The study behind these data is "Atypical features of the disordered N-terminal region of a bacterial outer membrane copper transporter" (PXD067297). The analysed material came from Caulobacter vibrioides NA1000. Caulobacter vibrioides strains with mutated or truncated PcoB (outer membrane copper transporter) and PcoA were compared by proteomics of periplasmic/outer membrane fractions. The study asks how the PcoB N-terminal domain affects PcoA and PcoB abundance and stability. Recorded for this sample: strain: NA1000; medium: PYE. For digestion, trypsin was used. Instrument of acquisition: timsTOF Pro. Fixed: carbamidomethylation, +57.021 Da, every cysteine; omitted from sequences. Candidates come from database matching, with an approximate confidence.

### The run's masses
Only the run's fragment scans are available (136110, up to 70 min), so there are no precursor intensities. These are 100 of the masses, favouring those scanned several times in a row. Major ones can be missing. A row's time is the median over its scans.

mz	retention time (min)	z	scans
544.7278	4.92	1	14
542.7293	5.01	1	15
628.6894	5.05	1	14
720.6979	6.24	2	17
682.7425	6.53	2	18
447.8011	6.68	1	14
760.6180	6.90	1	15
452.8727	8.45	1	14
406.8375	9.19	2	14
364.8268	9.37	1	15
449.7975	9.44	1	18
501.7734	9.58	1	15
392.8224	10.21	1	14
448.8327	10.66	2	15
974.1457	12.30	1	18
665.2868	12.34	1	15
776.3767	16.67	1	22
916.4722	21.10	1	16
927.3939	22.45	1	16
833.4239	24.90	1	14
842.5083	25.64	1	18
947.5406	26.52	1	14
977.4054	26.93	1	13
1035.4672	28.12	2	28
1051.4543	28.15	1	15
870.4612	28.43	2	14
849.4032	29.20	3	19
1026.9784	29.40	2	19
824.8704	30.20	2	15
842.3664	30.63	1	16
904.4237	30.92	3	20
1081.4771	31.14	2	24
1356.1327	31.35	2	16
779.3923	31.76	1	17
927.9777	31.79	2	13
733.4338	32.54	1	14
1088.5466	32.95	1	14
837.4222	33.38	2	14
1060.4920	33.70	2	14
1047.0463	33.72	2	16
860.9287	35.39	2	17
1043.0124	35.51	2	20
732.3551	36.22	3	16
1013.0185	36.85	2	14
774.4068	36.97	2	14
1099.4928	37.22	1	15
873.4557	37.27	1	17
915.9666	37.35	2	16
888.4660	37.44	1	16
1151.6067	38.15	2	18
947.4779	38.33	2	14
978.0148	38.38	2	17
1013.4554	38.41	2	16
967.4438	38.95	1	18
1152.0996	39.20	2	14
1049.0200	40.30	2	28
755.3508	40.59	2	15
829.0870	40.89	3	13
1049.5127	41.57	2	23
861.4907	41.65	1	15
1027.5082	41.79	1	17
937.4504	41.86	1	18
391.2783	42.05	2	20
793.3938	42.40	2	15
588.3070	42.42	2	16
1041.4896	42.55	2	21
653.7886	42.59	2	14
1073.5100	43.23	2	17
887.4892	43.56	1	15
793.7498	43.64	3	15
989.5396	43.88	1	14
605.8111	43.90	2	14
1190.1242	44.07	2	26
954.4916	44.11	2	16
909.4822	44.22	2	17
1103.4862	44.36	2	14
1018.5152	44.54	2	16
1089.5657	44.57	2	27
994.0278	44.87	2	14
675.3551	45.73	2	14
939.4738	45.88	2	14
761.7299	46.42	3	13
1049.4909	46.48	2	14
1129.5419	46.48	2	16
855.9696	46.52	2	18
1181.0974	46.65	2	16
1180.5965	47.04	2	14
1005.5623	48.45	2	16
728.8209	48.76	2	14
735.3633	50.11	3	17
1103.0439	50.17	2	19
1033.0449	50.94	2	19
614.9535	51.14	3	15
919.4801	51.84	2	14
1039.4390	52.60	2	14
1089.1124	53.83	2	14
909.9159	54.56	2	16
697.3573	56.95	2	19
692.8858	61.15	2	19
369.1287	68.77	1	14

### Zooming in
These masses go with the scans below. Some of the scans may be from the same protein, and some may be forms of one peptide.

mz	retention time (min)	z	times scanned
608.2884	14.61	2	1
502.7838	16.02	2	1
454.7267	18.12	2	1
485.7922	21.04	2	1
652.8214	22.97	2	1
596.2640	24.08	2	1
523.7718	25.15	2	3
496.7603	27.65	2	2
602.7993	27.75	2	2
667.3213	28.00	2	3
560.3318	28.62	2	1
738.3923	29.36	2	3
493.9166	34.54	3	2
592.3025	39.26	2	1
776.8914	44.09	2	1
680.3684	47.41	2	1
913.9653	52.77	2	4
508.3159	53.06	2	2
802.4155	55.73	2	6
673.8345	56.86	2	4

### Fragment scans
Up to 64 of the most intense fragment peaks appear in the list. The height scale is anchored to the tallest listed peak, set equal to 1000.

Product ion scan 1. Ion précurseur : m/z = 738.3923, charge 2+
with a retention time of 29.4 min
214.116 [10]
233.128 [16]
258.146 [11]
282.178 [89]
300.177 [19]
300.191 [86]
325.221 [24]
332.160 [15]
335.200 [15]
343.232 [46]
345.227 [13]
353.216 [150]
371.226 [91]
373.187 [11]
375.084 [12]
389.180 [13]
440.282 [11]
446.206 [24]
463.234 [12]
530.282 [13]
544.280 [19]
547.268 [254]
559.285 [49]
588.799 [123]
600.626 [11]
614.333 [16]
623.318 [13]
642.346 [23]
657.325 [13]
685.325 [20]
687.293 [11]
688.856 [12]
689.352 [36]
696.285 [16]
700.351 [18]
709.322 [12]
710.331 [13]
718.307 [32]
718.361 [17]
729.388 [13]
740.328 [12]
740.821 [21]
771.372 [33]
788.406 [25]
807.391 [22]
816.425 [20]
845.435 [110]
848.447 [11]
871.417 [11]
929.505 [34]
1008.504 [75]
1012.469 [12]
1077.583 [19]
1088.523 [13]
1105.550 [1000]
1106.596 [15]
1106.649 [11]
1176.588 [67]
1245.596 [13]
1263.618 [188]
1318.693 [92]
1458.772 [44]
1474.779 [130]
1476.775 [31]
Top hit: VLSAPYGQLPDTSK
Reliability: 99%
From: phosphoserine transaminase (CCNA_03323, A0A0H3CCZ2)
Fragment matches:
214.116 [10] "none"
233.128 [16] "none"
258.146 [11] "none"
282.178 [89] "b(3)-H2O"
300.177 [19] "none"
300.191 [86] "b(3)"
325.221 [24] "none"
332.160 [15] "APY internal"
335.200 [15] "none"
343.232 [46] "a(4)"
345.227 [13] "none"
353.216 [150] "b(4)-H2O"
371.226 [91] "b(4)"
373.187 [11] "none"
375.084 [12] "none"
389.180 [13] "APYG internal"
440.282 [11] "none"
446.206 [24] "PYGQ internal"
463.234 [12] "none"
530.282 [13] "none"
544.280 [19] "y(10)-H2O^2+"
547.268 [254] "y(5)"
559.285 [49] "PYGQL internal"
588.799 [123] "y(11)^2+"
600.626 [11] "none"
614.333 [16] "none"
623.318 [13] "none"
642.346 [23] "y(6)-H2O"
657.325 [13] "none"
685.325 [20] "none"
687.293 [11] "none"
688.856 [12] "y(13)^2+"
689.352 [36] "none"
696.285 [16] "none"
700.351 [18] "none"
709.322 [12] "none"
710.331 [13] "none"
718.307 [32] "none"
718.361 [17] "none"
729.388 [13] "precursor-H2O^2+"
740.328 [12] "none"
740.821 [21] "none"
771.372 [33] "none"
788.406 [25] "y(7)"
807.391 [22] "none"
816.425 [20] "b(8)"
845.435 [110] "y(8)"
848.447 [11] "none"
871.417 [11] "none"
929.505 [34] "b(9)"
1008.504 [75] "y(9)"
1012.469 [12] "none"
1077.583 [19] "none"
1088.523 [13] "y(10)-NH3"
1105.550 [1000] "y(10)"
1106.596 [15] "none"
1106.649 [11] "none"
1176.588 [67] "y(11)"
1245.596 [13] "y(12)-H2O"
1263.618 [188] "y(12)"
1318.693 [92] "none"
1458.772 [44] "none"
1474.779 [130] "none"
1476.775 [31] "none"

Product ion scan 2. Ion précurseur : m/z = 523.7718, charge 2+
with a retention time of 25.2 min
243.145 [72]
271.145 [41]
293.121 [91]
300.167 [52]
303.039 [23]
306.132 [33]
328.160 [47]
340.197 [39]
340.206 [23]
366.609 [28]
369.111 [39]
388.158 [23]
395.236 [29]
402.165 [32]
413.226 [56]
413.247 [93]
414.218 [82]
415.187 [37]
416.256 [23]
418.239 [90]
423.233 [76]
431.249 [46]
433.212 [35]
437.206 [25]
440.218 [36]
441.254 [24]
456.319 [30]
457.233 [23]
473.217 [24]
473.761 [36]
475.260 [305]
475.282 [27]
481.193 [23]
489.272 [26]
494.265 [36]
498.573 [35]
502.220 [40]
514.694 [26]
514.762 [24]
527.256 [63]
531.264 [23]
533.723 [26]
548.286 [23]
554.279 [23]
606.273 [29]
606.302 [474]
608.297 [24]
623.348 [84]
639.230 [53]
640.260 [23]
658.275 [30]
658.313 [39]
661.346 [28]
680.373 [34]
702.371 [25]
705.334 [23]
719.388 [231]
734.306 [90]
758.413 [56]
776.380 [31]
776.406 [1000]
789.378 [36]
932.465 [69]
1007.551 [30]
Top hit: GGGVGLMGATAR
Reliability: 90%
From: Cytokinin riboside 5'-monophosphate phosphoribohydrolase (CCNA_01372, A0A0H3C6D2)
Fragment matches:
243.145 [72] "a(4)"
271.145 [41] "b(4)"
293.121 [91] "none"
300.167 [52] "a(5)"
303.039 [23] "none"
306.132 [33] "none"
328.160 [47] "b(5)"
340.197 [39] "none"
340.206 [23] "none"
366.609 [28] "none"
369.111 [39] "none"
388.158 [23] "none"
395.236 [29] "none"
402.165 [32] "none"
413.226 [56] "none"
413.247 [93] "a(6)"
414.218 [82] "none"
415.187 [37] "none"
416.256 [23] "none"
418.239 [90] "y(4)"
423.233 [76] "b(6)-H2O"
431.249 [46] "none"
433.212 [35] "none"
437.206 [25] "none"
440.218 [36] "none"
441.254 [24] "b(6)"
456.319 [30] "none"
457.233 [23] "none"
473.217 [24] "none"
473.761 [36] "none"
475.260 [305] "y(5)"
475.282 [27] "none"
481.193 [23] "none"
489.272 [26] "none"
494.265 [36] "none"
498.573 [35] "none"
502.220 [40] "none"
514.694 [26] "none"
514.762 [24] "precursor-H2O^2+"
527.256 [63] "none"
531.264 [23] "none"
533.723 [26] "none"
548.286 [23] "none"
554.279 [23] "b(7)-H2O"
606.273 [29] "none"
606.302 [474] "y(6)"
608.297 [24] "none"
623.348 [84] "none"
639.230 [53] "none"
640.260 [23] "none"
658.275 [30] "none"
658.313 [39] "none"
661.346 [28] "none"
680.373 [34] "none"
702.371 [25] "y(7)-NH3"
705.334 [23] "none"
719.388 [231] "y(7)"
734.306 [90] "none"
758.413 [56] "none"
776.380 [31] "none"
776.406 [1000] "y(8)"
789.378 [36] "none"
932.465 [69] "none"
1007.551 [30] "none"

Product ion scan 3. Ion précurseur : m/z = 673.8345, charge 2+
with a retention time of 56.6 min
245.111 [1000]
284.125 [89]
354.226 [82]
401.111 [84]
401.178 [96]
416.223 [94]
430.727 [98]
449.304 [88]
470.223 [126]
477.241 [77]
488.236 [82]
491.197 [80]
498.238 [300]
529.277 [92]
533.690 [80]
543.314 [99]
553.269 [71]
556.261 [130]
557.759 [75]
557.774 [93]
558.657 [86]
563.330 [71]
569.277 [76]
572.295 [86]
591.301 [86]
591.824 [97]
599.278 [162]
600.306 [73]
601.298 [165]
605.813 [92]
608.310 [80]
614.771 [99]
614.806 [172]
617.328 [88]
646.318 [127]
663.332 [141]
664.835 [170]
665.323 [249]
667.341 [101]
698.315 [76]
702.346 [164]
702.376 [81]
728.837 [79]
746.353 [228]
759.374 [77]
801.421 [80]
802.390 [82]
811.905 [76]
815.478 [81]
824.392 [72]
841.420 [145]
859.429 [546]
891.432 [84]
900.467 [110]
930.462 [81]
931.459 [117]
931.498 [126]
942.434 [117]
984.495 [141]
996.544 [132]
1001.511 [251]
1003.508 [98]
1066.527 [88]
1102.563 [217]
Top hit: TPWVDFLAATPE
Reliability: 99%
From: phosphoserine transaminase (CCNA_03323, A0A0H3CCZ2)
Fragment matches:
245.111 [1000] "y(2)"
284.125 [89] "none"
354.226 [82] "none"
401.111 [84] "none"
401.178 [96] "WVD internal"
416.223 [94] "none"
430.727 [98] "none"
449.304 [88] "none"
470.223 [126] "y(5)-H2O"
477.241 [77] "none"
488.236 [82] "y(5)"
491.197 [80] "none"
498.238 [300] "none"
529.277 [92] "none"
533.690 [80] "none"
543.314 [99] "none"
553.269 [71] "none"
556.261 [130] "none"
557.759 [75] "none"
557.774 [93] "none"
558.657 [86] "none"
563.330 [71] "none"
569.277 [76] "none"
572.295 [86] "none"
591.301 [86] "none"
591.824 [97] "none"
599.278 [162] "b(5)"
600.306 [73] "none"
601.298 [165] "none"
605.813 [92] "none"
608.310 [80] "none"
614.771 [99] "none"
614.806 [172] "none"
617.328 [88] "none"
646.318 [127] "none"
663.332 [141] "none"
664.835 [170] "precursor-H2O^2+"
665.323 [249] "precursor-NH3^2+"
667.341 [101] "none"
698.315 [76] "none"
702.346 [164] "none"
702.376 [81] "none"
728.837 [79] "none"
746.353 [228] "b(6)"
759.374 [77] "none"
801.421 [80] "none"
802.390 [82] "none"
811.905 [76] "none"
815.478 [81] "none"
824.392 [72] "none"
841.420 [145] "b(7)-H2O"
859.429 [546] "b(7)"
891.432 [84] "none"
900.467 [110] "none"
930.462 [81] "b(8)"
931.459 [117] "none"
931.498 [126] "none"
942.434 [117] "none"
984.495 [141] "none"
996.544 [132] "none"
1001.511 [251] "b(9)"
1003.508 [98] "none"
1066.527 [88] "none"
1102.563 [217] "b(10)"

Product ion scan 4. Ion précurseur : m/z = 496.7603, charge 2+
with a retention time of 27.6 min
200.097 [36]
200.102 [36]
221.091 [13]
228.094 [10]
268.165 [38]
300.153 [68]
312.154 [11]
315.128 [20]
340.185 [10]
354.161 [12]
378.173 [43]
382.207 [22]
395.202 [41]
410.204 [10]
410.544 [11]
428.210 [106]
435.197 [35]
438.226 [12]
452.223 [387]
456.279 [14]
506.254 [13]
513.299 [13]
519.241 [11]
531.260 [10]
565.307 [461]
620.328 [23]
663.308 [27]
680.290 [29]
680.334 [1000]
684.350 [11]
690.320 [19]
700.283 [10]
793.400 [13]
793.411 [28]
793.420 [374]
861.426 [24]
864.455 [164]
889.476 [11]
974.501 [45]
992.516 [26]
Top hit: GAALDIGGYR
Reliability: 99%
From: phosphoserine transaminase (CCNA_03323, A0A0H3CCZ2)
Fragment matches:
200.097 [36] "none"
200.102 [36] "b(3)"
221.091 [13] "GY internal"
228.094 [10] "none"
268.165 [38] "none"
300.153 [68] "ALD internal"
312.154 [11] "none"
315.128 [20] "none"
340.185 [10] "none"
354.161 [12] "none"
378.173 [43] "y(3)-NH3"
382.207 [22] "none"
395.202 [41] "y(3)"
410.204 [10] "b(5)-H2O"
410.544 [11] "none"
428.210 [106] "b(5)"
435.197 [35] "y(4)-NH3"
438.226 [12] "none"
452.223 [387] "y(4)"
456.279 [14] "none"
506.254 [13] "none"
513.299 [13] "none"
519.241 [11] "none"
531.260 [10] "none"
565.307 [461] "y(5)"
620.328 [23] "none"
663.308 [27] "y(6)-NH3"
680.290 [29] "none"
680.334 [1000] "y(6)"
684.350 [11] "none"
690.320 [19] "none"
700.283 [10] "none"
793.400 [13] "none"
793.411 [28] "none"
793.420 [374] "y(7)"
861.426 [24] "none"
864.455 [164] "y(8)"
889.476 [11] "none"
974.501 [45] "none"
992.516 [26] "precursor"

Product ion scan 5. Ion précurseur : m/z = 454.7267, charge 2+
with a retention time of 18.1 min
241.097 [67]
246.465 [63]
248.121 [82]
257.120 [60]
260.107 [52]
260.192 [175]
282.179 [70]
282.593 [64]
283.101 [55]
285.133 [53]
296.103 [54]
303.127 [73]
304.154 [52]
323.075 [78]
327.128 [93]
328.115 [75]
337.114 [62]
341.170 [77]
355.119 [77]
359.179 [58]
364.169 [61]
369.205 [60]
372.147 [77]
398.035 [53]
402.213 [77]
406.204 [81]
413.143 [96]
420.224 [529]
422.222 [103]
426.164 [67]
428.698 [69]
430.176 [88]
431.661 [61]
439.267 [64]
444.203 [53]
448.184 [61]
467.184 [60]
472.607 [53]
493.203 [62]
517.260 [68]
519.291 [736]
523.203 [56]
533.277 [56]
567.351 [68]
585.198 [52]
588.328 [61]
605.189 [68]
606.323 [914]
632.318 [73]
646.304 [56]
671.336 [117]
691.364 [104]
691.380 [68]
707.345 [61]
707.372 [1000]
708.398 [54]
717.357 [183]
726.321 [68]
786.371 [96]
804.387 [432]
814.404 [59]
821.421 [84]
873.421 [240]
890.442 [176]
Top hit: SNTSVCLK
Reliability: 99%
From: phosphoserine transaminase (CCNA_03323, A0A0H3CCZ2)
Fragment matches:
241.097 [67] "none"
246.465 [63] "none"
248.121 [82] "none"
257.120 [60] "none"
260.107 [52] "none"
260.192 [175] "y(2)"
282.179 [70] "none"
282.593 [64] "none"
283.101 [55] "none"
285.133 [53] "none"
296.103 [54] "none"
303.127 [73] "b(3)"
304.154 [52] "none"
323.075 [78] "none"
327.128 [93] "none"
328.115 [75] "none"
337.114 [62] "none"
341.170 [77] "none"
355.119 [77] "none"
359.179 [58] "none"
364.169 [61] "none"
369.205 [60] "none"
372.147 [77] "b(4)-H2O"
398.035 [53] "none"
402.213 [77] "y(3)-H2O"
406.204 [81] "none"
413.143 [96] "none"
420.224 [529] "y(3)"
422.222 [103] "none"
426.164 [67] "none"
428.698 [69] "none"
430.176 [88] "none"
431.661 [61] "none"
439.267 [64] "none"
444.203 [53] "none"
448.184 [61] "TSVC internal"
467.184 [60] "none"
472.607 [53] "none"
493.203 [62] "none"
517.260 [68] "none"
519.291 [736] "y(4)"
523.203 [56] "none"
533.277 [56] "none"
567.351 [68] "none"
585.198 [52] "none"
588.328 [61] "none"
605.189 [68] "none"
606.323 [914] "y(5)"
632.318 [73] "none"
646.304 [56] "none"
671.336 [117] "none"
691.364 [104] "none"
691.380 [68] "none"
707.345 [61] "none"
707.372 [1000] "y(6)"
708.398 [54] "none"
717.357 [183] "none"
726.321 [68] "none"
786.371 [96] "none"
804.387 [432] "y(7)-NH3"
814.404 [59] "none"
821.421 [84] "y(7)"
873.421 [240] "none"
890.442 [176] "none"

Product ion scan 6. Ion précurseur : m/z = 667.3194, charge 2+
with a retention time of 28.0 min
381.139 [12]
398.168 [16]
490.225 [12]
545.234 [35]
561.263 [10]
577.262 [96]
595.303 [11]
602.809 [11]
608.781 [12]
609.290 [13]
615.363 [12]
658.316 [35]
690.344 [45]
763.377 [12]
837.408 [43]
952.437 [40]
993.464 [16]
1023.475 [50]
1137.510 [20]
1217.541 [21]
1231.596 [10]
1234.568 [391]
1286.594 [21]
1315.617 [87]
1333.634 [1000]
Top hit: VPNADFISADRE
Reliability: 99%
From: phosphoserine transaminase (CCNA_03323, A0A0H3CCZ2)
Fragment matches:
381.139 [12] "none"
398.168 [16] "PNAD internal"
490.225 [12] "y(4)"
545.234 [35] "PNADF internal"
561.263 [10] "none"
577.262 [96] "y(5)"
595.303 [11] "none"
602.809 [11] "none"
608.781 [12] "y(11)-H2O^2+"
609.290 [13] "none"
615.363 [12] "none"
658.316 [35] "precursor-H2O^2+"
690.344 [45] "y(6)"
763.377 [12] "none"
837.408 [43] "y(7)"
952.437 [40] "y(8)"
993.464 [16] "none"
1023.475 [50] "y(9)"
1137.510 [20] "y(10)"
1217.541 [21] "y(11)-NH3"
1231.596 [10] "none"
1234.568 [391] "y(11)"
1286.594 [21] "none"
1315.617 [87] "none"
1333.634 [1000] "precursor"

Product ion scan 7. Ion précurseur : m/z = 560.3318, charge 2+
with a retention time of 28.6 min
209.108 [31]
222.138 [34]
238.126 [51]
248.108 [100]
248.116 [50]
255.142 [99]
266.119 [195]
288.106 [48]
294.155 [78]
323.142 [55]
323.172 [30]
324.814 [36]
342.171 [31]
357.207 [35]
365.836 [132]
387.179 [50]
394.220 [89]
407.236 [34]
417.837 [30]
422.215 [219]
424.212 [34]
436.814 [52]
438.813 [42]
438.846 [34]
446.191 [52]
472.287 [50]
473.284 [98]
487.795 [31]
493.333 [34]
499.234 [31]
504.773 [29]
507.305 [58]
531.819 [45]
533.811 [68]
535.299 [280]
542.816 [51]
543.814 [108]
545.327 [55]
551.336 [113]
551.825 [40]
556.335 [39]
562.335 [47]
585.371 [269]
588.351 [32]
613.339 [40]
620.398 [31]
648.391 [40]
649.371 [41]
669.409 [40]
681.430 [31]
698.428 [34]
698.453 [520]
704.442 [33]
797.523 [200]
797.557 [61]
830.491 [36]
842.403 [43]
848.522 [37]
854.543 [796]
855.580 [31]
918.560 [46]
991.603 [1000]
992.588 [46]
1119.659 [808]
Top hit: GAHGVLILSPR
Reliability: 99%
From: phosphoserine transaminase (CCNA_03323, A0A0H3CCZ2)
Fragment matches:
209.108 [31] "none"
222.138 [34] "none"
238.126 [51] "a(3)"
248.108 [100] "none"
248.116 [50] "b(3)-H2O"
255.142 [99] "y(2)-NH3"
266.119 [195] "none"
288.106 [48] "none"
294.155 [78] "HGV internal"
323.142 [55] "b(4)"
323.172 [30] "none"
324.814 [36] "none"
342.171 [31] "y(3)-NH3"
357.207 [35] "none"
365.836 [132] "none"
387.179 [50] "none"
394.220 [89] "a(5)"
407.236 [34] "HGVL internal"
417.837 [30] "none"
422.215 [219] "b(5)"
424.212 [34] "none"
436.814 [52] "none"
438.813 [42] "none"
438.846 [34] "none"
446.191 [52] "none"
472.287 [50] "y(4)"
473.284 [98] "b(10)^2+"
487.795 [31] "y(9)-NH3^2+"
493.333 [34] "none"
499.234 [31] "none"
504.773 [29] "none"
507.305 [58] "a(6)"
531.819 [45] "y(10)^2+"
533.811 [68] "none"
535.299 [280] "b(6)"
542.816 [51] "none"
543.814 [108] "none"
545.327 [55] "none"
551.336 [113] "precursor-H2O^2+"
551.825 [40] "precursor-NH3^2+"
556.335 [39] "none"
562.335 [47] "none"
585.371 [269] "y(5)"
588.351 [32] "none"
613.339 [40] "none"
620.398 [31] "none"
648.391 [40] "none"
649.371 [41] "none"
669.409 [40] "none"
681.430 [31] "y(6)-NH3"
698.428 [34] "none"
698.453 [520] "y(6)"
704.442 [33] "none"
797.523 [200] "y(7)"
797.557 [61] "none"
830.491 [36] "b(9)-H2O"
842.403 [43] "none"
848.522 [37] "none"
854.543 [796] "y(8)"
855.580 [31] "none"
918.560 [46] "none"
991.603 [1000] "y(9)"
992.588 [46] "none"
1119.659 [808] "precursor"

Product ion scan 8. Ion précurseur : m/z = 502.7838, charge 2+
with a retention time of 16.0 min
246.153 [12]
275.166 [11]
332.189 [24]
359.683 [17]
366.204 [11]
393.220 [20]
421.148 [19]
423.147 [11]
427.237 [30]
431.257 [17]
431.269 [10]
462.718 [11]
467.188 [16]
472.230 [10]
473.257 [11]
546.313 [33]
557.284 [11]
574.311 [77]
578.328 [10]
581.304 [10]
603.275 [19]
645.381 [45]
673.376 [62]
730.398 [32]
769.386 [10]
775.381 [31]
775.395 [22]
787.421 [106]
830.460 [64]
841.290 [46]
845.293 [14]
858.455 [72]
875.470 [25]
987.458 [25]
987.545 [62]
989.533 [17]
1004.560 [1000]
Top hit: RAAQFVGGAK
Reliability: 99%
From: Large ribosomal subunit protein uL4 (rplD, B8H4D5)
Fragment matches:
246.153 [12] "none"
275.166 [11] "y(3)"
332.189 [24] "y(4)"
359.683 [17] "none"
366.204 [11] "none"
393.220 [20] "none"
421.148 [19] "none"
423.147 [11] "none"
427.237 [30] "b(4)"
431.257 [17] "y(5)"
431.269 [10] "none"
462.718 [11] "none"
467.188 [16] "none"
472.230 [10] "none"
473.257 [11] "none"
546.313 [33] "a(5)"
557.284 [11] "b(5)-NH3"
574.311 [77] "b(5)"
578.328 [10] "y(6)"
581.304 [10] "none"
603.275 [19] "none"
645.381 [45] "a(6)"
673.376 [62] "b(6)"
730.398 [32] "b(7)"
769.386 [10] "none"
775.381 [31] "none"
775.395 [22] "none"
787.421 [106] "b(8)"
830.460 [64] "a(9)"
841.290 [46] "none"
845.293 [14] "none"
858.455 [72] "b(9)"
875.470 [25] "none"
987.458 [25] "none"
987.545 [62] "none"
989.533 [17] "none"
1004.560 [1000] "precursor"

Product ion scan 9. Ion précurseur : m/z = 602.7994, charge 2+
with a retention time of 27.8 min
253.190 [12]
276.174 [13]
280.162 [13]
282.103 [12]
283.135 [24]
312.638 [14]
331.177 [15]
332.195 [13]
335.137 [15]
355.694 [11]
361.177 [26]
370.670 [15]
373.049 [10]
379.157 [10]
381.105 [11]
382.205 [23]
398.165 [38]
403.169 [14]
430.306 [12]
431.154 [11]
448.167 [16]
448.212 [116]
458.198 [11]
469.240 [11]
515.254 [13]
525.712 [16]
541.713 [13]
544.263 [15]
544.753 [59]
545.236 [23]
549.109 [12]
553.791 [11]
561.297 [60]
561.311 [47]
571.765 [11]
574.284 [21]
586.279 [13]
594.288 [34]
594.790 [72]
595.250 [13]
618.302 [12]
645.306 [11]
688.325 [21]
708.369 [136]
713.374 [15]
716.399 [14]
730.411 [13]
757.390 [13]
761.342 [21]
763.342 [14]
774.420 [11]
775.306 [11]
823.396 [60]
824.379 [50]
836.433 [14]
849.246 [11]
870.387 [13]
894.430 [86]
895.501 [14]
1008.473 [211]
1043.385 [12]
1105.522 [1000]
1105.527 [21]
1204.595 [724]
Compared with scan 6, the neutral mass is about 129.04 Da lighter. Moved by the same mass: that scan's y(4) to 361.177 (y(3) here), y(5) to 448.212 (y(4) here), y(6) to 561.297 (y(5) here), y(7) to 708.369 (y(6) here), y(8) to 823.396 (y(7) here).
Top hit: VPNADFISADR
Reliability: 99%
From: phosphoserine transaminase (CCNA_03323, A0A0H3CCZ2)
Fragment matches:
253.190 [12] "none"
276.174 [13] "none"
280.162 [13] "none"
282.103 [12] "none"
283.135 [24] "none"
312.638 [14] "none"
331.177 [15] "none"
332.195 [13] "none"
335.137 [15] "none"
355.694 [11] "none"
361.177 [26] "y(3)"
370.670 [15] "none"
373.049 [10] "none"
379.157 [10] "none"
381.105 [11] "none"
382.205 [23] "b(4)"
398.165 [38] "PNAD internal"
403.169 [14] "none"
430.306 [12] "none"
431.154 [11] "none"
448.167 [16] "none"
448.212 [116] "y(4)"
458.198 [11] "none"
469.240 [11] "none"
515.254 [13] "none"
525.712 [16] "none"
541.713 [13] "none"
544.263 [15] "y(5)-NH3"
544.753 [59] "y(10)-NH3^2+"
545.236 [23] "PNADF internal"
549.109 [12] "none"
553.791 [11] "none"
561.297 [60] "y(5)"
561.311 [47] "none"
571.765 [11] "none"
574.284 [21] "none"
586.279 [13] "none"
594.288 [34] "precursor-NH3^2+"
594.790 [72] "none"
595.250 [13] "none"
618.302 [12] "none"
645.306 [11] "none"
688.325 [21] "none"
708.369 [136] "y(6)"
713.374 [15] "none"
716.399 [14] "none"
730.411 [13] "none"
757.390 [13] "b(7)"
761.342 [21] "none"
763.342 [14] "none"
774.420 [11] "none"
775.306 [11] "none"
823.396 [60] "y(7)"
824.379 [50] "none"
836.433 [14] "none"
849.246 [11] "none"
870.387 [13] "none"
894.430 [86] "y(8)"
895.501 [14] "none"
1008.473 [211] "y(9)"
1043.385 [12] "none"
1105.522 [1000] "none"
1105.527 [21] "y(10)"
1204.595 [724] "precursor"

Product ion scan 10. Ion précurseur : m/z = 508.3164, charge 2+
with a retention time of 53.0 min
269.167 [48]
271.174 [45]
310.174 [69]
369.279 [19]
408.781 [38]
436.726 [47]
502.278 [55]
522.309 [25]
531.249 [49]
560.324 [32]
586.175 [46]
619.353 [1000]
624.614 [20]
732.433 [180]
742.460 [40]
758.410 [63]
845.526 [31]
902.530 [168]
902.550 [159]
Top hit: LGIIPSFLR
Reliability: 99%
From: Cytokinin riboside 5'-monophosphate phosphoribohydrolase (CCNA_01372, A0A0H3C6D2)
Fragment matches:
269.167 [48] "none"
271.174 [45] "y(2)-NH3"
310.174 [69] "none"
369.279 [19] "none"
408.781 [38] "none"
436.726 [47] "none"
502.278 [55] "none"
522.309 [25] "y(4)"
531.249 [49] "none"
560.324 [32] "none"
586.175 [46] "none"
619.353 [1000] "y(5)"
624.614 [20] "none"
732.433 [180] "y(6)"
742.460 [40] "none"
758.410 [63] "none"
845.526 [31] "y(7)"
902.530 [168] "none"
902.550 [159] "y(8)"

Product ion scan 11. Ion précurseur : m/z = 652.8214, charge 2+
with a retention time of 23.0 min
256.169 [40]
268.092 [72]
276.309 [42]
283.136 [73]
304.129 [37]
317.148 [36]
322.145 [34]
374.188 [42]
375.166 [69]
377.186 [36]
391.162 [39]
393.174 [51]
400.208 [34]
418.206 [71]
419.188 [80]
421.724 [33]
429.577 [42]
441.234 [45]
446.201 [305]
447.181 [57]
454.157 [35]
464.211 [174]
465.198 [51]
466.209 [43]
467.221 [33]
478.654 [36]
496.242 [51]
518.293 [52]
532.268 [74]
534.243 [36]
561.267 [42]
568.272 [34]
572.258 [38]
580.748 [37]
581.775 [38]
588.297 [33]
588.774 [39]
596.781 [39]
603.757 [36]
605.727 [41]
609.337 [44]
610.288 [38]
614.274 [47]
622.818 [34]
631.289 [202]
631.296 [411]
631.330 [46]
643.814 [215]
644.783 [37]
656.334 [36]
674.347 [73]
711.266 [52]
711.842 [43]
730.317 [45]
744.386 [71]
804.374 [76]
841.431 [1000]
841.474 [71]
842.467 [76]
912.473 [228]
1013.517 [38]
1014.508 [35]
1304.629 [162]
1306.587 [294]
Top hit: YGATAPLPACQR
Reliability: 99%
From: DUF3089 domain-containing protein (CCNA_01500, A0A0H3C6S2)
Fragment matches:
256.169 [40] "none"
268.092 [72] "none"
276.309 [42] "none"
283.136 [73] "none"
304.129 [37] "none"
317.148 [36] "none"
322.145 [34] "none"
374.188 [42] "none"
375.166 [69] "b(4)-H2O"
377.186 [36] "none"
391.162 [39] "none"
393.174 [51] "b(4)"
400.208 [34] "none"
418.206 [71] "none"
419.188 [80] "none"
421.724 [33] "none"
429.577 [42] "none"
441.234 [45] "none"
446.201 [305] "b(5)-H2O"
447.181 [57] "none"
454.157 [35] "none"
464.211 [174] "b(5)"
465.198 [51] "none"
466.209 [43] "none"
467.221 [33] "none"
478.654 [36] "none"
496.242 [51] "none"
518.293 [52] "none"
532.268 [74] "none"
534.243 [36] "y(4)"
561.267 [42] "b(6)"
568.272 [34] "none"
572.258 [38] "none"
580.748 [37] "none"
581.775 [38] "none"
588.297 [33] "none"
588.774 [39] "none"
596.781 [39] "none"
603.757 [36] "none"
605.727 [41] "none"
609.337 [44] "none"
610.288 [38] "none"
614.274 [47] "y(5)-NH3"
622.818 [34] "none"
631.289 [202] "none"
631.296 [411] "y(5)"
631.330 [46] "none"
643.814 [215] "precursor-H2O^2+"
644.783 [37] "none"
656.334 [36] "b(7)-H2O"
674.347 [73] "b(7)"
711.266 [52] "none"
711.842 [43] "none"
730.317 [45] "none"
744.386 [71] "y(6)"
804.374 [76] "none"
841.431 [1000] "y(7)"
841.474 [71] "none"
842.467 [76] "none"
912.473 [228] "y(8)"
1013.517 [38] "y(9)"
1014.508 [35] "none"
1304.629 [162] "precursor"
1306.587 [294] "none"

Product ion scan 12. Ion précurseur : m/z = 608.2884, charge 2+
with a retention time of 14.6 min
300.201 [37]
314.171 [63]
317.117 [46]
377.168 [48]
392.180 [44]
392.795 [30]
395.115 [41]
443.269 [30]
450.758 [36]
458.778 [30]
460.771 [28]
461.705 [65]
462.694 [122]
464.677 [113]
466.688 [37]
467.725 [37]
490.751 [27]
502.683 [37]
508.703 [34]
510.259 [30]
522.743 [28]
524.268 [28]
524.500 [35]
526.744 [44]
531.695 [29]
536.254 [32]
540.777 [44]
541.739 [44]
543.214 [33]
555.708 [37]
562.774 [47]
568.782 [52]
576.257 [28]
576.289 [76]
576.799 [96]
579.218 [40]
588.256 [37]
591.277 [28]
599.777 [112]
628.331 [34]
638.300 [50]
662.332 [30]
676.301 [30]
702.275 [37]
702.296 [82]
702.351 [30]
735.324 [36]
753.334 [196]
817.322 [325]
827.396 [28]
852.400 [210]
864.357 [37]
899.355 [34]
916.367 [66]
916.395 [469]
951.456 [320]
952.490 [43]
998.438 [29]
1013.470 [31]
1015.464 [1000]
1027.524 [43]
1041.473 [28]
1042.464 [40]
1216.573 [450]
Top hit: TVVVDNM[+15.9949]HER
Reliability: 99%
From: Cytokinin riboside 5'-monophosphate phosphoribohydrolase (CCNA_01372, A0A0H3C6D2)
Fragment matches:
300.201 [37] "none"
314.171 [63] "VVD internal"
317.117 [46] "none"
377.168 [48] "none"
392.180 [44] "none"
392.795 [30] "none"
395.115 [41] "none"
443.269 [30] "none"
450.758 [36] "none"
458.778 [30] "none"
460.771 [28] "none"
461.705 [65] "none"
462.694 [122] "none"
464.677 [113] "none"
466.688 [37] "none"
467.725 [37] "none"
490.751 [27] "none"
502.683 [37] "none"
508.703 [34] "none"
510.259 [30] "none"
522.743 [28] "none"
524.268 [28] "none"
524.500 [35] "none"
526.744 [44] "none"
531.695 [29] "none"
536.254 [32] "none"
540.777 [44] "none"
541.739 [44] "none"
543.214 [33] "none"
555.708 [37] "none"
562.774 [47] "none"
568.782 [52] "none"
576.257 [28] "none"
576.289 [76] "none"
576.799 [96] "none"
579.218 [40] "none"
588.256 [37] "y(4)"
591.277 [28] "none"
599.777 [112] "precursor-NH3^2+"
628.331 [34] "b(6)"
638.300 [50] "y(5)-CH4SO"
662.332 [30] "none"
676.301 [30] "none"
702.275 [37] "none"
702.296 [82] "y(5)"
702.351 [30] "none"
735.324 [36] "none"
753.334 [196] "none"
817.322 [325] "y(6)"
827.396 [28] "none"
852.400 [210] "y(7)-CH4SO"
864.357 [37] "none"
899.355 [34] "none"
916.367 [66] "none"
916.395 [469] "y(7)"
951.456 [320] "none"
952.490 [43] "none"
998.438 [29] "y(8)-NH3"
1013.470 [31] "a(9)"
1015.464 [1000] "y(8)"
1027.524 [43] "none"
1041.473 [28] "b(9)"
1042.464 [40] "none"
1216.573 [450] "none"

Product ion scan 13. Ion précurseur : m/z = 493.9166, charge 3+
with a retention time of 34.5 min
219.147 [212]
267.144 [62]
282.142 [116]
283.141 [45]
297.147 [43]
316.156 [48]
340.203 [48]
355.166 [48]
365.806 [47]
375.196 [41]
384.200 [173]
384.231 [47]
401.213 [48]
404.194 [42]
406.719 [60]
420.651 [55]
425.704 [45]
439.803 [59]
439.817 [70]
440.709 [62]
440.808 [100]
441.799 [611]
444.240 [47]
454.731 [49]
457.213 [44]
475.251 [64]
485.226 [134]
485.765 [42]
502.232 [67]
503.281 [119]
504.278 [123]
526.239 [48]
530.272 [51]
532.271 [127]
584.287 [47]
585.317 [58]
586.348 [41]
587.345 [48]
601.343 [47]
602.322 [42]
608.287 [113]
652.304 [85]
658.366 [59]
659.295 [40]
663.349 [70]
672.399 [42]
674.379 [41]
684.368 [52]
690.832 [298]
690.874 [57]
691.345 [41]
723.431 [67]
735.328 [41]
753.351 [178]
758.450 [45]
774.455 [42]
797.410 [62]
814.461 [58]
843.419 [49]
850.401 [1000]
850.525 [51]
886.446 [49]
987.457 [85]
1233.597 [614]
Top hit: VFFVHPTTFDGGR
Reliability: 99%
From: DUF3089 domain-containing protein (CCNA_01500, A0A0H3C6S2)
Fragment matches:
219.147 [212] "a(2)"
267.144 [62] "none"
282.142 [116] "none"
283.141 [45] "none"
297.147 [43] "none"
316.156 [48] "none"
340.203 [48] "none"
355.166 [48] "none"
365.806 [47] "none"
375.196 [41] "none"
384.200 [173] "FVH internal"
384.231 [47] "none"
401.213 [48] "none"
404.194 [42] "y(4)"
406.719 [60] "none"
420.651 [55] "none"
425.704 [45] "y(8)^2+"
439.803 [59] "none"
439.817 [70] "none"
440.709 [62] "none"
440.808 [100] "none"
441.799 [611] "none"
444.240 [47] "none"
454.731 [49] "none"
457.213 [44] "none"
475.251 [64] "none"
485.226 [134] "y(9)-H2O^2+"
485.765 [42] "none"
502.232 [67] "none"
503.281 [119] "none"
504.278 [123] "none"
526.239 [48] "none"
530.272 [51] "none"
532.271 [127] "none"
584.287 [47] "none"
585.317 [58] "none"
586.348 [41] "none"
587.345 [48] "none"
601.343 [47] "none"
602.322 [42] "none"
608.287 [113] "y(11)-H2O^2+"
652.304 [85] "y(6)"
658.366 [59] "none"
659.295 [40] "none"
663.349 [70] "none"
672.399 [42] "none"
674.379 [41] "none"
684.368 [52] "none"
690.832 [298] "y(12)^2+"
690.874 [57] "none"
691.345 [41] "none"
723.431 [67] "none"
735.328 [41] "y(7)-H2O"
753.351 [178] "y(7)"
758.450 [45] "none"
774.455 [42] "none"
797.410 [62] "none"
814.461 [58] "none"
843.419 [49] "none"
850.401 [1000] "y(8)"
850.525 [51] "none"
886.446 [49] "none"
987.457 [85] "y(9)"
1233.597 [614] "y(11)"

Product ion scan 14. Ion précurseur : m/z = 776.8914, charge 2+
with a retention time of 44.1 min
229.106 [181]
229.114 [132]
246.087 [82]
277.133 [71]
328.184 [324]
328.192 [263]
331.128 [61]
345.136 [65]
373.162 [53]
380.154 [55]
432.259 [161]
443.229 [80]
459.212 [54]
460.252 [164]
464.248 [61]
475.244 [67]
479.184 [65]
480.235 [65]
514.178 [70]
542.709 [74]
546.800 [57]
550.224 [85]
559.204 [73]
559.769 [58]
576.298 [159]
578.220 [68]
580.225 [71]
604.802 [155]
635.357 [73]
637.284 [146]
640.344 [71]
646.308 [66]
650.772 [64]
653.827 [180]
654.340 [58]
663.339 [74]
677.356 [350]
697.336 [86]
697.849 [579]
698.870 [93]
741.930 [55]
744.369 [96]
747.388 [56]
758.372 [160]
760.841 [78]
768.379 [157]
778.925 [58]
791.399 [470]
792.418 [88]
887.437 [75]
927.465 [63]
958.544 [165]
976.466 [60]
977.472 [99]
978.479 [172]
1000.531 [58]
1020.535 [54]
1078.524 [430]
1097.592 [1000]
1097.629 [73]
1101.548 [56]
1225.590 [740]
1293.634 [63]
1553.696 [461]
Top hit: DLVFTWNGTTSGVR
Reliability: 90%
From: phosphoserine transaminase (CCNA_03323, A0A0H3CCZ2)
Fragment matches:
229.106 [181] "none"
229.114 [132] "none"
246.087 [82] "none"
277.133 [71] "none"
328.184 [324] "b(3)"
328.192 [263] "none"
331.128 [61] "none"
345.136 [65] "none"
373.162 [53] "none"
380.154 [55] "none"
432.259 [161] "none"
443.229 [80] "none"
459.212 [54] "none"
460.252 [164] "none"
464.248 [61] "none"
475.244 [67] "none"
479.184 [65] "none"
480.235 [65] "y(9)-H2O^2+"
514.178 [70] "none"
542.709 [74] "none"
546.800 [57] "none"
550.224 [85] "none"
559.204 [73] "none"
559.769 [58] "none"
576.298 [159] "b(5)"
578.220 [68] "none"
580.225 [71] "none"
604.802 [155] "none"
635.357 [73] "none"
637.284 [146] "none"
640.344 [71] "none"
646.308 [66] "none"
650.772 [64] "none"
653.827 [180] "y(12)-H2O^2+"
654.340 [58] "none"
663.339 [74] "none"
677.356 [350] "y(7)"
697.336 [86] "none"
697.849 [579] "none"
698.870 [93] "none"
741.930 [55] "none"
744.369 [96] "b(6)-H2O"
747.388 [56] "none"
758.372 [160] "none"
760.841 [78] "none"
768.379 [157] "precursor-NH3^2+"
778.925 [58] "none"
791.399 [470] "y(8)"
792.418 [88] "none"
887.437 [75] "none"
927.465 [63] "none"
958.544 [165] "none"
976.466 [60] "none"
977.472 [99] "y(9)"
978.479 [172] "none"
1000.531 [58] "none"
1020.535 [54] "none"
1078.524 [430] "y(10)"
1097.592 [1000] "none"
1097.629 [73] "none"
1101.548 [56] "none"
1225.590 [740] "y(11)"
1293.634 [63] "none"
1553.696 [461] "none"

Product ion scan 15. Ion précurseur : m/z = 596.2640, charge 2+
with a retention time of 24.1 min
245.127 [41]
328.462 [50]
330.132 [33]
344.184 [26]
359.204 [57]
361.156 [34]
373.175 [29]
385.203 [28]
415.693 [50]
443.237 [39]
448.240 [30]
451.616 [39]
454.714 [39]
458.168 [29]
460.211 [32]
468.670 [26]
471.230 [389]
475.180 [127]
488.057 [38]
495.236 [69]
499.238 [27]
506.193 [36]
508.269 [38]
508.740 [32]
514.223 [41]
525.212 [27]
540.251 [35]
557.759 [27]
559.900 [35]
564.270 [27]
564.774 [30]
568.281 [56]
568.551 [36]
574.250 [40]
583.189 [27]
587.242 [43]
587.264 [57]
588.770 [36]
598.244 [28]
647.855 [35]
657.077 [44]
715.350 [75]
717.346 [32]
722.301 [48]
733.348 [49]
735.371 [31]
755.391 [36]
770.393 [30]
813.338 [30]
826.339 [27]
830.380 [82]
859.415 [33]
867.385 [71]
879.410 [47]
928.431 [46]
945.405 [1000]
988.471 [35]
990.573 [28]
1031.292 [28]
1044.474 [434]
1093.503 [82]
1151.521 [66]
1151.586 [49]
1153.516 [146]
Top hit: GREQPFDDVE
Reliability: 98%
From: Cytokinin riboside 5'-monophosphate phosphoribohydrolase (CCNA_01372, A0A0H3C6D2)
Fragment matches:
245.127 [41] "PF internal"
328.462 [50] "none"
330.132 [33] "DDV internal"
344.184 [26] "none"
359.204 [57] "none"
361.156 [34] "none"
373.175 [29] "none"
385.203 [28] "none"
415.693 [50] "b(7)^2+"
443.237 [39] "a(4)"
448.240 [30] "none"
451.616 [39] "none"
454.714 [39] "none"
458.168 [29] "none"
460.211 [32] "none"
468.670 [26] "none"
471.230 [389] "b(4)"
475.180 [127] "PFDD internal"
488.057 [38] "none"
495.236 [69] "none"
499.238 [27] "none"
506.193 [36] "none"
508.269 [38] "none"
508.740 [32] "none"
514.223 [41] "b(9)-NH3^2+"
525.212 [27] "none"
540.251 [35] "none"
557.759 [27] "none"
559.900 [35] "none"
564.270 [27] "none"
564.774 [30] "none"
568.281 [56] "b(5)"
568.551 [36] "none"
574.250 [40] "PFDDV internal"
583.189 [27] "none"
587.242 [43] "none"
587.264 [57] "precursor-H2O^2+"
588.770 [36] "none"
598.244 [28] "none"
647.855 [35] "none"
657.077 [44] "none"
715.350 [75] "b(6)"
717.346 [32] "none"
722.301 [48] "none"
733.348 [49] "none"
735.371 [31] "none"
755.391 [36] "none"
770.393 [30] "none"
813.338 [30] "none"
826.339 [27] "none"
830.380 [82] "b(7)"
859.415 [33] "none"
867.385 [71] "none"
879.410 [47] "none"
928.431 [46] "none"
945.405 [1000] "b(8)"
988.471 [35] "none"
990.573 [28] "none"
1031.292 [28] "none"
1044.474 [434] "b(9)"
1093.503 [82] "none"
1151.521 [66] "none"
1151.586 [49] "none"
1153.516 [146] "none"

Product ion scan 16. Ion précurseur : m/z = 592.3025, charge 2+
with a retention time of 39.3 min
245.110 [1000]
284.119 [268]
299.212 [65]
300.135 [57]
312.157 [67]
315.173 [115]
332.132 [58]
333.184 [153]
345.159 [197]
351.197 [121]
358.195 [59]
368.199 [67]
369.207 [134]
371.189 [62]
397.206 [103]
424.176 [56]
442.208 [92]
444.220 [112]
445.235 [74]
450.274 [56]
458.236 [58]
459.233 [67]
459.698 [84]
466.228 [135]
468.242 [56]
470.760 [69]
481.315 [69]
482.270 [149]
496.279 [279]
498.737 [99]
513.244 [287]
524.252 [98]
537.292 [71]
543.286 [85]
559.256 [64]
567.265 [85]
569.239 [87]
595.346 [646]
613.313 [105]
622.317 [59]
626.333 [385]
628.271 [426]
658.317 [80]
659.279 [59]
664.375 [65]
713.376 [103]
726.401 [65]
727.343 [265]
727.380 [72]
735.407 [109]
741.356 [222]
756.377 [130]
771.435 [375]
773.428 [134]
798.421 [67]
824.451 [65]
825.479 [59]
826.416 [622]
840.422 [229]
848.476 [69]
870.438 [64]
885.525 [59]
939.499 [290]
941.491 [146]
Top hit: VVDPAICALPE
Reliability: 98%
From: phosphoserine transaminase (CCNA_03323, A0A0H3CCZ2)
Fragment matches:
245.110 [1000] "y(2)"
284.119 [268] "none"
299.212 [65] "none"
300.135 [57] "none"
312.157 [67] "VDP internal"
315.173 [115] "none"
332.132 [58] "none"
333.184 [153] "none"
345.159 [197] "AIC internal"
351.197 [121] "none"
358.195 [59] "y(3)"
368.199 [67] "none"
369.207 [134] "none"
371.189 [62] "none"
397.206 [103] "DPAI internal"
424.176 [56] "none"
442.208 [92] "none"
444.220 [112] "none"
445.235 [74] "none"
450.274 [56] "none"
458.236 [58] "none"
459.233 [67] "none"
459.698 [84] "none"
466.228 [135] "none"
468.242 [56] "none"
470.760 [69] "none"
481.315 [69] "none"
482.270 [149] "b(5)"
496.279 [279] "none"
498.737 [99] "none"
513.244 [287] "none"
524.252 [98] "none"
537.292 [71] "none"
543.286 [85] "none"
559.256 [64] "none"
567.265 [85] "none"
569.239 [87] "none"
595.346 [646] "b(6)"
613.313 [105] "none"
622.317 [59] "none"
626.333 [385] "PAICAL internal"
628.271 [426] "none"
658.317 [80] "none"
659.279 [59] "none"
664.375 [65] "none"
713.376 [103] "none"
726.401 [65] "none"
727.343 [265] "none"
727.380 [72] "none"
735.407 [109] "none"
741.356 [222] "none"
756.377 [130] "none"
771.435 [375] "none"
773.428 [134] "none"
798.421 [67] "a(8)"
824.451 [65] "none"
825.479 [59] "none"
826.416 [622] "b(8)"
840.422 [229] "none"
848.476 [69] "none"
870.438 [64] "y(8)"
885.525 [59] "none"
939.499 [290] "b(9)"
941.491 [146] "none"

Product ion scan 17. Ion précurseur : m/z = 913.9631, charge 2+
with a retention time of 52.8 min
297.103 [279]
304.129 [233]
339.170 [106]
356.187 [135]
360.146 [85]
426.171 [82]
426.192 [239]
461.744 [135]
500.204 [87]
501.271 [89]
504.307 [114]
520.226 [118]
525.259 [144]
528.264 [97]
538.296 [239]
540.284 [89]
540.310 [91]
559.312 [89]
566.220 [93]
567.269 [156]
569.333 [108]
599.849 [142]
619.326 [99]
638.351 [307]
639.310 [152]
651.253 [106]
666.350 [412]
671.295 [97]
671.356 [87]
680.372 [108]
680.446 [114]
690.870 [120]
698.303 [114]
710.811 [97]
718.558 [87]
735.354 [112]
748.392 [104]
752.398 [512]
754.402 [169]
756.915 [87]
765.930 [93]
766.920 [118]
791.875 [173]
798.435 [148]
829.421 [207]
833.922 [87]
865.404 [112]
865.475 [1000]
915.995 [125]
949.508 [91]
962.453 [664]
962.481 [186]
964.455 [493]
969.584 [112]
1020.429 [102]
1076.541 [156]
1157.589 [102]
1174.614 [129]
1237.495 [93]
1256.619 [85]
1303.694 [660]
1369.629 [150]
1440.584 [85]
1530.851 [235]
Top hit: NIPNVDVLPNAGLNVYD
Reliability: 80%
Other possibilities: anything else 20%
From: Large ribosomal subunit protein uL4 (rplD, B8H4D5), if the peptide is right
Fragment matches:
297.103 [279] "y(2)"
304.129 [233] "none"
339.170 [106] "none"
356.187 [135] "none"
360.146 [85] "none"
426.171 [82] "none"
426.192 [239] "none"
461.744 [135] "none"
500.204 [87] "none"
501.271 [89] "none"
504.307 [114] "none"
520.226 [118] "none"
525.259 [144] "none"
528.264 [97] "none"
538.296 [239] "b(5)"
540.284 [89] "none"
540.310 [91] "none"
559.312 [89] "none"
566.220 [93] "none"
567.269 [156] "none"
569.333 [108] "none"
599.849 [142] "none"
619.326 [99] "none"
638.351 [307] "PNVDVL internal"
639.310 [152] "none"
651.253 [106] "none"
666.350 [412] "none"
671.295 [97] "none"
671.356 [87] "none"
680.372 [108] "none"
680.446 [114] "none"
690.870 [120] "none"
698.303 [114] "none"
710.811 [97] "none"
718.558 [87] "none"
735.354 [112] "b(7)-NH3"
748.392 [104] "none"
752.398 [512] "b(7)"
754.402 [169] "none"
756.915 [87] "none"
765.930 [93] "none"
766.920 [118] "none"
791.875 [173] "none"
798.435 [148] "none"
829.421 [207] "none"
833.922 [87] "none"
865.404 [112] "y(8)"
865.475 [1000] "b(8)"
915.995 [125] "none"
949.508 [91] "none"
962.453 [664] "y(9)"
962.481 [186] "none"
964.455 [493] "none"
969.584 [112] "none"
1020.429 [102] "none"
1076.541 [156] "none"
1157.589 [102] "y(11)-NH3"
1174.614 [129] "y(11)"
1237.495 [93] "none"
1256.619 [85] "none"
1303.694 [660] "none"
1369.629 [150] "none"
1440.584 [85] "none"
1530.851 [235] "b(15)"

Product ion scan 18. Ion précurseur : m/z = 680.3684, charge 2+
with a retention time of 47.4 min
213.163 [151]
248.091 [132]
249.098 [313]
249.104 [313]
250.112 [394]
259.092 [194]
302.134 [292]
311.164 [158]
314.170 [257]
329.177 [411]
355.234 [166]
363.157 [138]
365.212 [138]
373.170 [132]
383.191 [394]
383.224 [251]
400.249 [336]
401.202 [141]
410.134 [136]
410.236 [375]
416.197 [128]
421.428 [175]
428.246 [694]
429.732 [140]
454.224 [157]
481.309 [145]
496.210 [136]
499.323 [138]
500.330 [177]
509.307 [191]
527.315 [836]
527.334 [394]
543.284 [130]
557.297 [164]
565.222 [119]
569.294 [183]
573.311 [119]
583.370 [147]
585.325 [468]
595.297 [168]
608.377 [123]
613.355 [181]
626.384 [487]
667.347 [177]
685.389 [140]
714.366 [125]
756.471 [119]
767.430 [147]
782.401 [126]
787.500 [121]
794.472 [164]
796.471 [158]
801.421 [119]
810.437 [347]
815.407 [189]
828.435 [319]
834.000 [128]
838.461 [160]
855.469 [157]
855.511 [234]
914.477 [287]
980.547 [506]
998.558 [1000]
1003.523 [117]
Top hit: AGSLVVVDSVALTE
Reliability: 99%
From: Large ribosomal subunit protein uL4 (rplD, B8H4D5)
Fragment matches:
213.163 [151] "none"
248.091 [132] "none"
249.098 [313] "none"
249.104 [313] "y(2)"
250.112 [394] "none"
259.092 [194] "none"
302.134 [292] "VDS internal"
311.164 [158] "b(4)-H2O"
314.170 [257] "VVD internal"
329.177 [411] "b(4)"
355.234 [166] "none"
363.157 [138] "none"
365.212 [138] "none"
373.170 [132] "DSVA internal"
383.191 [394] "none"
383.224 [251] "none"
400.249 [336] "a(5)"
401.202 [141] "VVDS internal"
410.134 [136] "none"
410.236 [375] "b(5)-H2O"
416.197 [128] "none"
421.428 [175] "none"
428.246 [694] "b(5)"
429.732 [140] "none"
454.224 [157] "none"
481.309 [145] "none"
496.210 [136] "none"
499.323 [138] "none"
500.330 [177] "none"
509.307 [191] "b(6)-H2O"
527.315 [836] "b(6)"
527.334 [394] "none"
543.284 [130] "none"
557.297 [164] "none"
565.222 [119] "none"
569.294 [183] "none"
573.311 [119] "none"
583.370 [147] "none"
585.325 [468] "none"
595.297 [168] "none"
608.377 [123] "b(7)-H2O"
613.355 [181] "none"
626.384 [487] "b(7)"
667.347 [177] "none"
685.389 [140] "none"
714.366 [125] "none"
756.471 [119] "none"
767.430 [147] "none"
782.401 [126] "none"
787.500 [121] "none"
794.472 [164] "none"
796.471 [158] "none"
801.421 [119] "none"
810.437 [347] "b(9)-H2O"
815.407 [189] "y(8)-H2O"
828.435 [319] "b(9)"
834.000 [128] "none"
838.461 [160] "none"
855.469 [157] "none"
855.511 [234] "none"
914.477 [287] "y(9)-H2O"
980.547 [506] "b(11)-H2O"
998.558 [1000] "b(11)"
1003.523 [117] "none"

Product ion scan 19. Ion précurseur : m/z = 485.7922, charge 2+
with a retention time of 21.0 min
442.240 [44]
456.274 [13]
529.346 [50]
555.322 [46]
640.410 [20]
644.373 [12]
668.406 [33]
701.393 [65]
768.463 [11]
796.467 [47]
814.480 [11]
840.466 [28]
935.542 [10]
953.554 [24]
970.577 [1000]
Top hit: IRGDILQR
Reliability: 99%
From: Large ribosomal subunit protein uL4 (rplD, B8H4D5)
Fragment matches:
442.240 [44] "b(4)"
456.274 [13] "none"
529.346 [50] "y(4)"
555.322 [46] "b(5)"
640.410 [20] "a(6)"
644.373 [12] "y(5)"
668.406 [33] "b(6)"
701.393 [65] "y(6)"
768.463 [11] "none"
796.467 [47] "b(7)"
814.480 [11] "none"
840.466 [28] "y(7)-NH3"
935.542 [10] "none"
953.554 [24] "none"
970.577 [1000] "precursor"

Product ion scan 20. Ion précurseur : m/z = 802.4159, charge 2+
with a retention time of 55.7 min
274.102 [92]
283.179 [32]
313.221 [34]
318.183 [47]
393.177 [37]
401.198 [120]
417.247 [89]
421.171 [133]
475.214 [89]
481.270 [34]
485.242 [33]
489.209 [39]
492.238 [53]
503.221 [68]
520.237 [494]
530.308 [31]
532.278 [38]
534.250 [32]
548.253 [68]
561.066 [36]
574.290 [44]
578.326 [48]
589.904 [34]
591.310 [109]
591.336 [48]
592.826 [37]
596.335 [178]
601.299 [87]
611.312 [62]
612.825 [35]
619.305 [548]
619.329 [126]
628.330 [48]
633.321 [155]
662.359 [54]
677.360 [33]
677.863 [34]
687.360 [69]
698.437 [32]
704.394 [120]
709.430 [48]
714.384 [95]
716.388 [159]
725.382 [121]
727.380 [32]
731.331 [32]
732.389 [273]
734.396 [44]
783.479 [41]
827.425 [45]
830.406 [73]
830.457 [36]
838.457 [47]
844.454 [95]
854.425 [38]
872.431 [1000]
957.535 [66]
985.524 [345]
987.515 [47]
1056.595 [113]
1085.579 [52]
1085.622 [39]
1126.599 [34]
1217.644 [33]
Top hit: SDAFVVLPGGIGTLEE
Reliability: 90%
From: Cytokinin riboside 5'-monophosphate phosphoribohydrolase (CCNA_01372, A0A0H3C6D2)
Fragment matches:
274.102 [92] "b(3)"
283.179 [32] "none"
313.221 [34] "none"
318.183 [47] "none"
393.177 [37] "a(4)"
401.198 [120] "GTLE internal"
417.247 [89] "AFVV internal"
421.171 [133] "b(4)"
475.214 [89] "none"
481.270 [34] "none"
485.242 [33] "none"
489.209 [39] "none"
492.238 [53] "none"
503.221 [68] "none"
520.237 [494] "b(5)"
530.308 [31] "none"
532.278 [38] "none"
534.250 [32] "none"
548.253 [68] "y(5)"
561.066 [36] "none"
574.290 [44] "none"
578.326 [48] "none"
589.904 [34] "none"
591.310 [109] "a(6)"
591.336 [48] "none"
592.826 [37] "none"
596.335 [178] "none"
601.299 [87] "b(6)-H2O"
611.312 [62] "none"
612.825 [35] "none"
619.305 [548] "b(6)"
619.329 [126] "none"
628.330 [48] "none"
633.321 [155] "none"
662.359 [54] "none"
677.360 [33] "none"
677.863 [34] "none"
687.360 [69] "none"
698.437 [32] "none"
704.394 [120] "a(7)"
709.430 [48] "none"
714.384 [95] "b(7)-H2O"
716.388 [159] "none"
725.382 [121] "none"
727.380 [32] "none"
731.331 [32] "none"
732.389 [273] "b(7)"
734.396 [44] "none"
783.479 [41] "none"
827.425 [45] "none"
830.406 [73] "none"
830.457 [36] "none"
838.457 [47] "none"
844.454 [95] "none"
854.425 [38] "y(9)-H2O"
872.431 [1000] "y(9)"
957.535 [66] "none"
985.524 [345] "y(10)"
987.515 [47] "none"
1056.595 [113] "none"
1085.579 [52] "none"
1085.622 [39] "none"
1126.599 [34] "none"
1217.644 [33] "none"

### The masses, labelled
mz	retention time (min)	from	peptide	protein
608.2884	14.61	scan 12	TVVVDNM[+15.9949]HER	Cytokinin riboside 5'-monophosphate phosphoribohydrolase (A0A0H3C6D2)
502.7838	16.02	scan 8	RAAQFVGGAK	rplD
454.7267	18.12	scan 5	SNTSVCLK	phosphoserine transaminase (A0A0H3CCZ2)
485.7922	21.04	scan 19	IRGDILQR	rplD
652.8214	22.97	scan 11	YGATAPLPACQR	DUF3089 domain-containing protein (A0A0H3C6S2)
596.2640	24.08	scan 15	GREQPFDDVE	Cytokinin riboside 5'-monophosphate phosphoribohydrolase (A0A0H3C6D2)
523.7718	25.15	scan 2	GGGVGLMGATAR	Cytokinin riboside 5'-monophosphate phosphoribohydrolase (A0A0H3C6D2)
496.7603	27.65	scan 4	GAALDIGGYR	phosphoserine transaminase (A0A0H3CCZ2)
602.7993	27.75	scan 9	VPNADFISADR	phosphoserine transaminase (A0A0H3CCZ2)
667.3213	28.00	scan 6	VPNADFISADRE	phosphoserine transaminase (A0A0H3CCZ2)
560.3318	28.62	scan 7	GAHGVLILSPR	phosphoserine transaminase (A0A0H3CCZ2)
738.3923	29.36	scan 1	VLSAPYGQLPDTSK	phosphoserine transaminase (A0A0H3CCZ2)
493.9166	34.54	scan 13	VFFVHPTTFDGGR	DUF3089 domain-containing protein (A0A0H3C6S2)
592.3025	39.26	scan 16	VVDPAICALPE	phosphoserine transaminase (A0A0H3CCZ2)
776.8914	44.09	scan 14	DLVFTWNGTTSGVR	phosphoserine transaminase (A0A0H3CCZ2)
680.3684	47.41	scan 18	AGSLVVVDSVALTE	rplD
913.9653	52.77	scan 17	NIPNVDVLPNAGLNVYD (uncertain)	rplD, if the peptide is right
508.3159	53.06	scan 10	LGIIPSFLR	Cytokinin riboside 5'-monophosphate phosphoribohydrolase (A0A0H3C6D2)
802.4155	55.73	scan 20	SDAFVVLPGGIGTLEE	Cytokinin riboside 5'-monophosphate phosphoribohydrolase (A0A0H3C6D2)
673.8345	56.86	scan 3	TPWVDFLAATPE	phosphoserine transaminase (A0A0H3CCZ2)

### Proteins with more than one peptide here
- Scans 1, 3, 4, 5, 6, 7, 9, 14 and 16: 9 peptides of phosphoserine transaminase (CCNA_03323, A0A0H3CCZ2). These scans cover residues 121-134, 140-165, 201-211, 297-308, 311-329 and 347-356 of its 396 residues.
- Scans 2, 10, 12, 15 and 20: 5 peptides of Cytokinin riboside 5'-monophosphate phosphoribohydrolase (CCNA_01372, A0A0H3C6D2). These scans cover residues 47-58, 68-96 and 104-119 of its 202 residues.
- Scans 8, 18 and 19: 3 peptides of Large ribosomal subunit protein uL4 (rplD, B8H4D5). These scans cover residues 28-35, 79-88 and 120-133 of its 212 residues. Scan 17 may belong here too.
- Scans 11 and 13: 2 peptides of DUF3089 domain-containing protein (CCNA_01500, A0A0H3C6S2). These scans cover residues 81-93 and 219-230 of its 384 residues.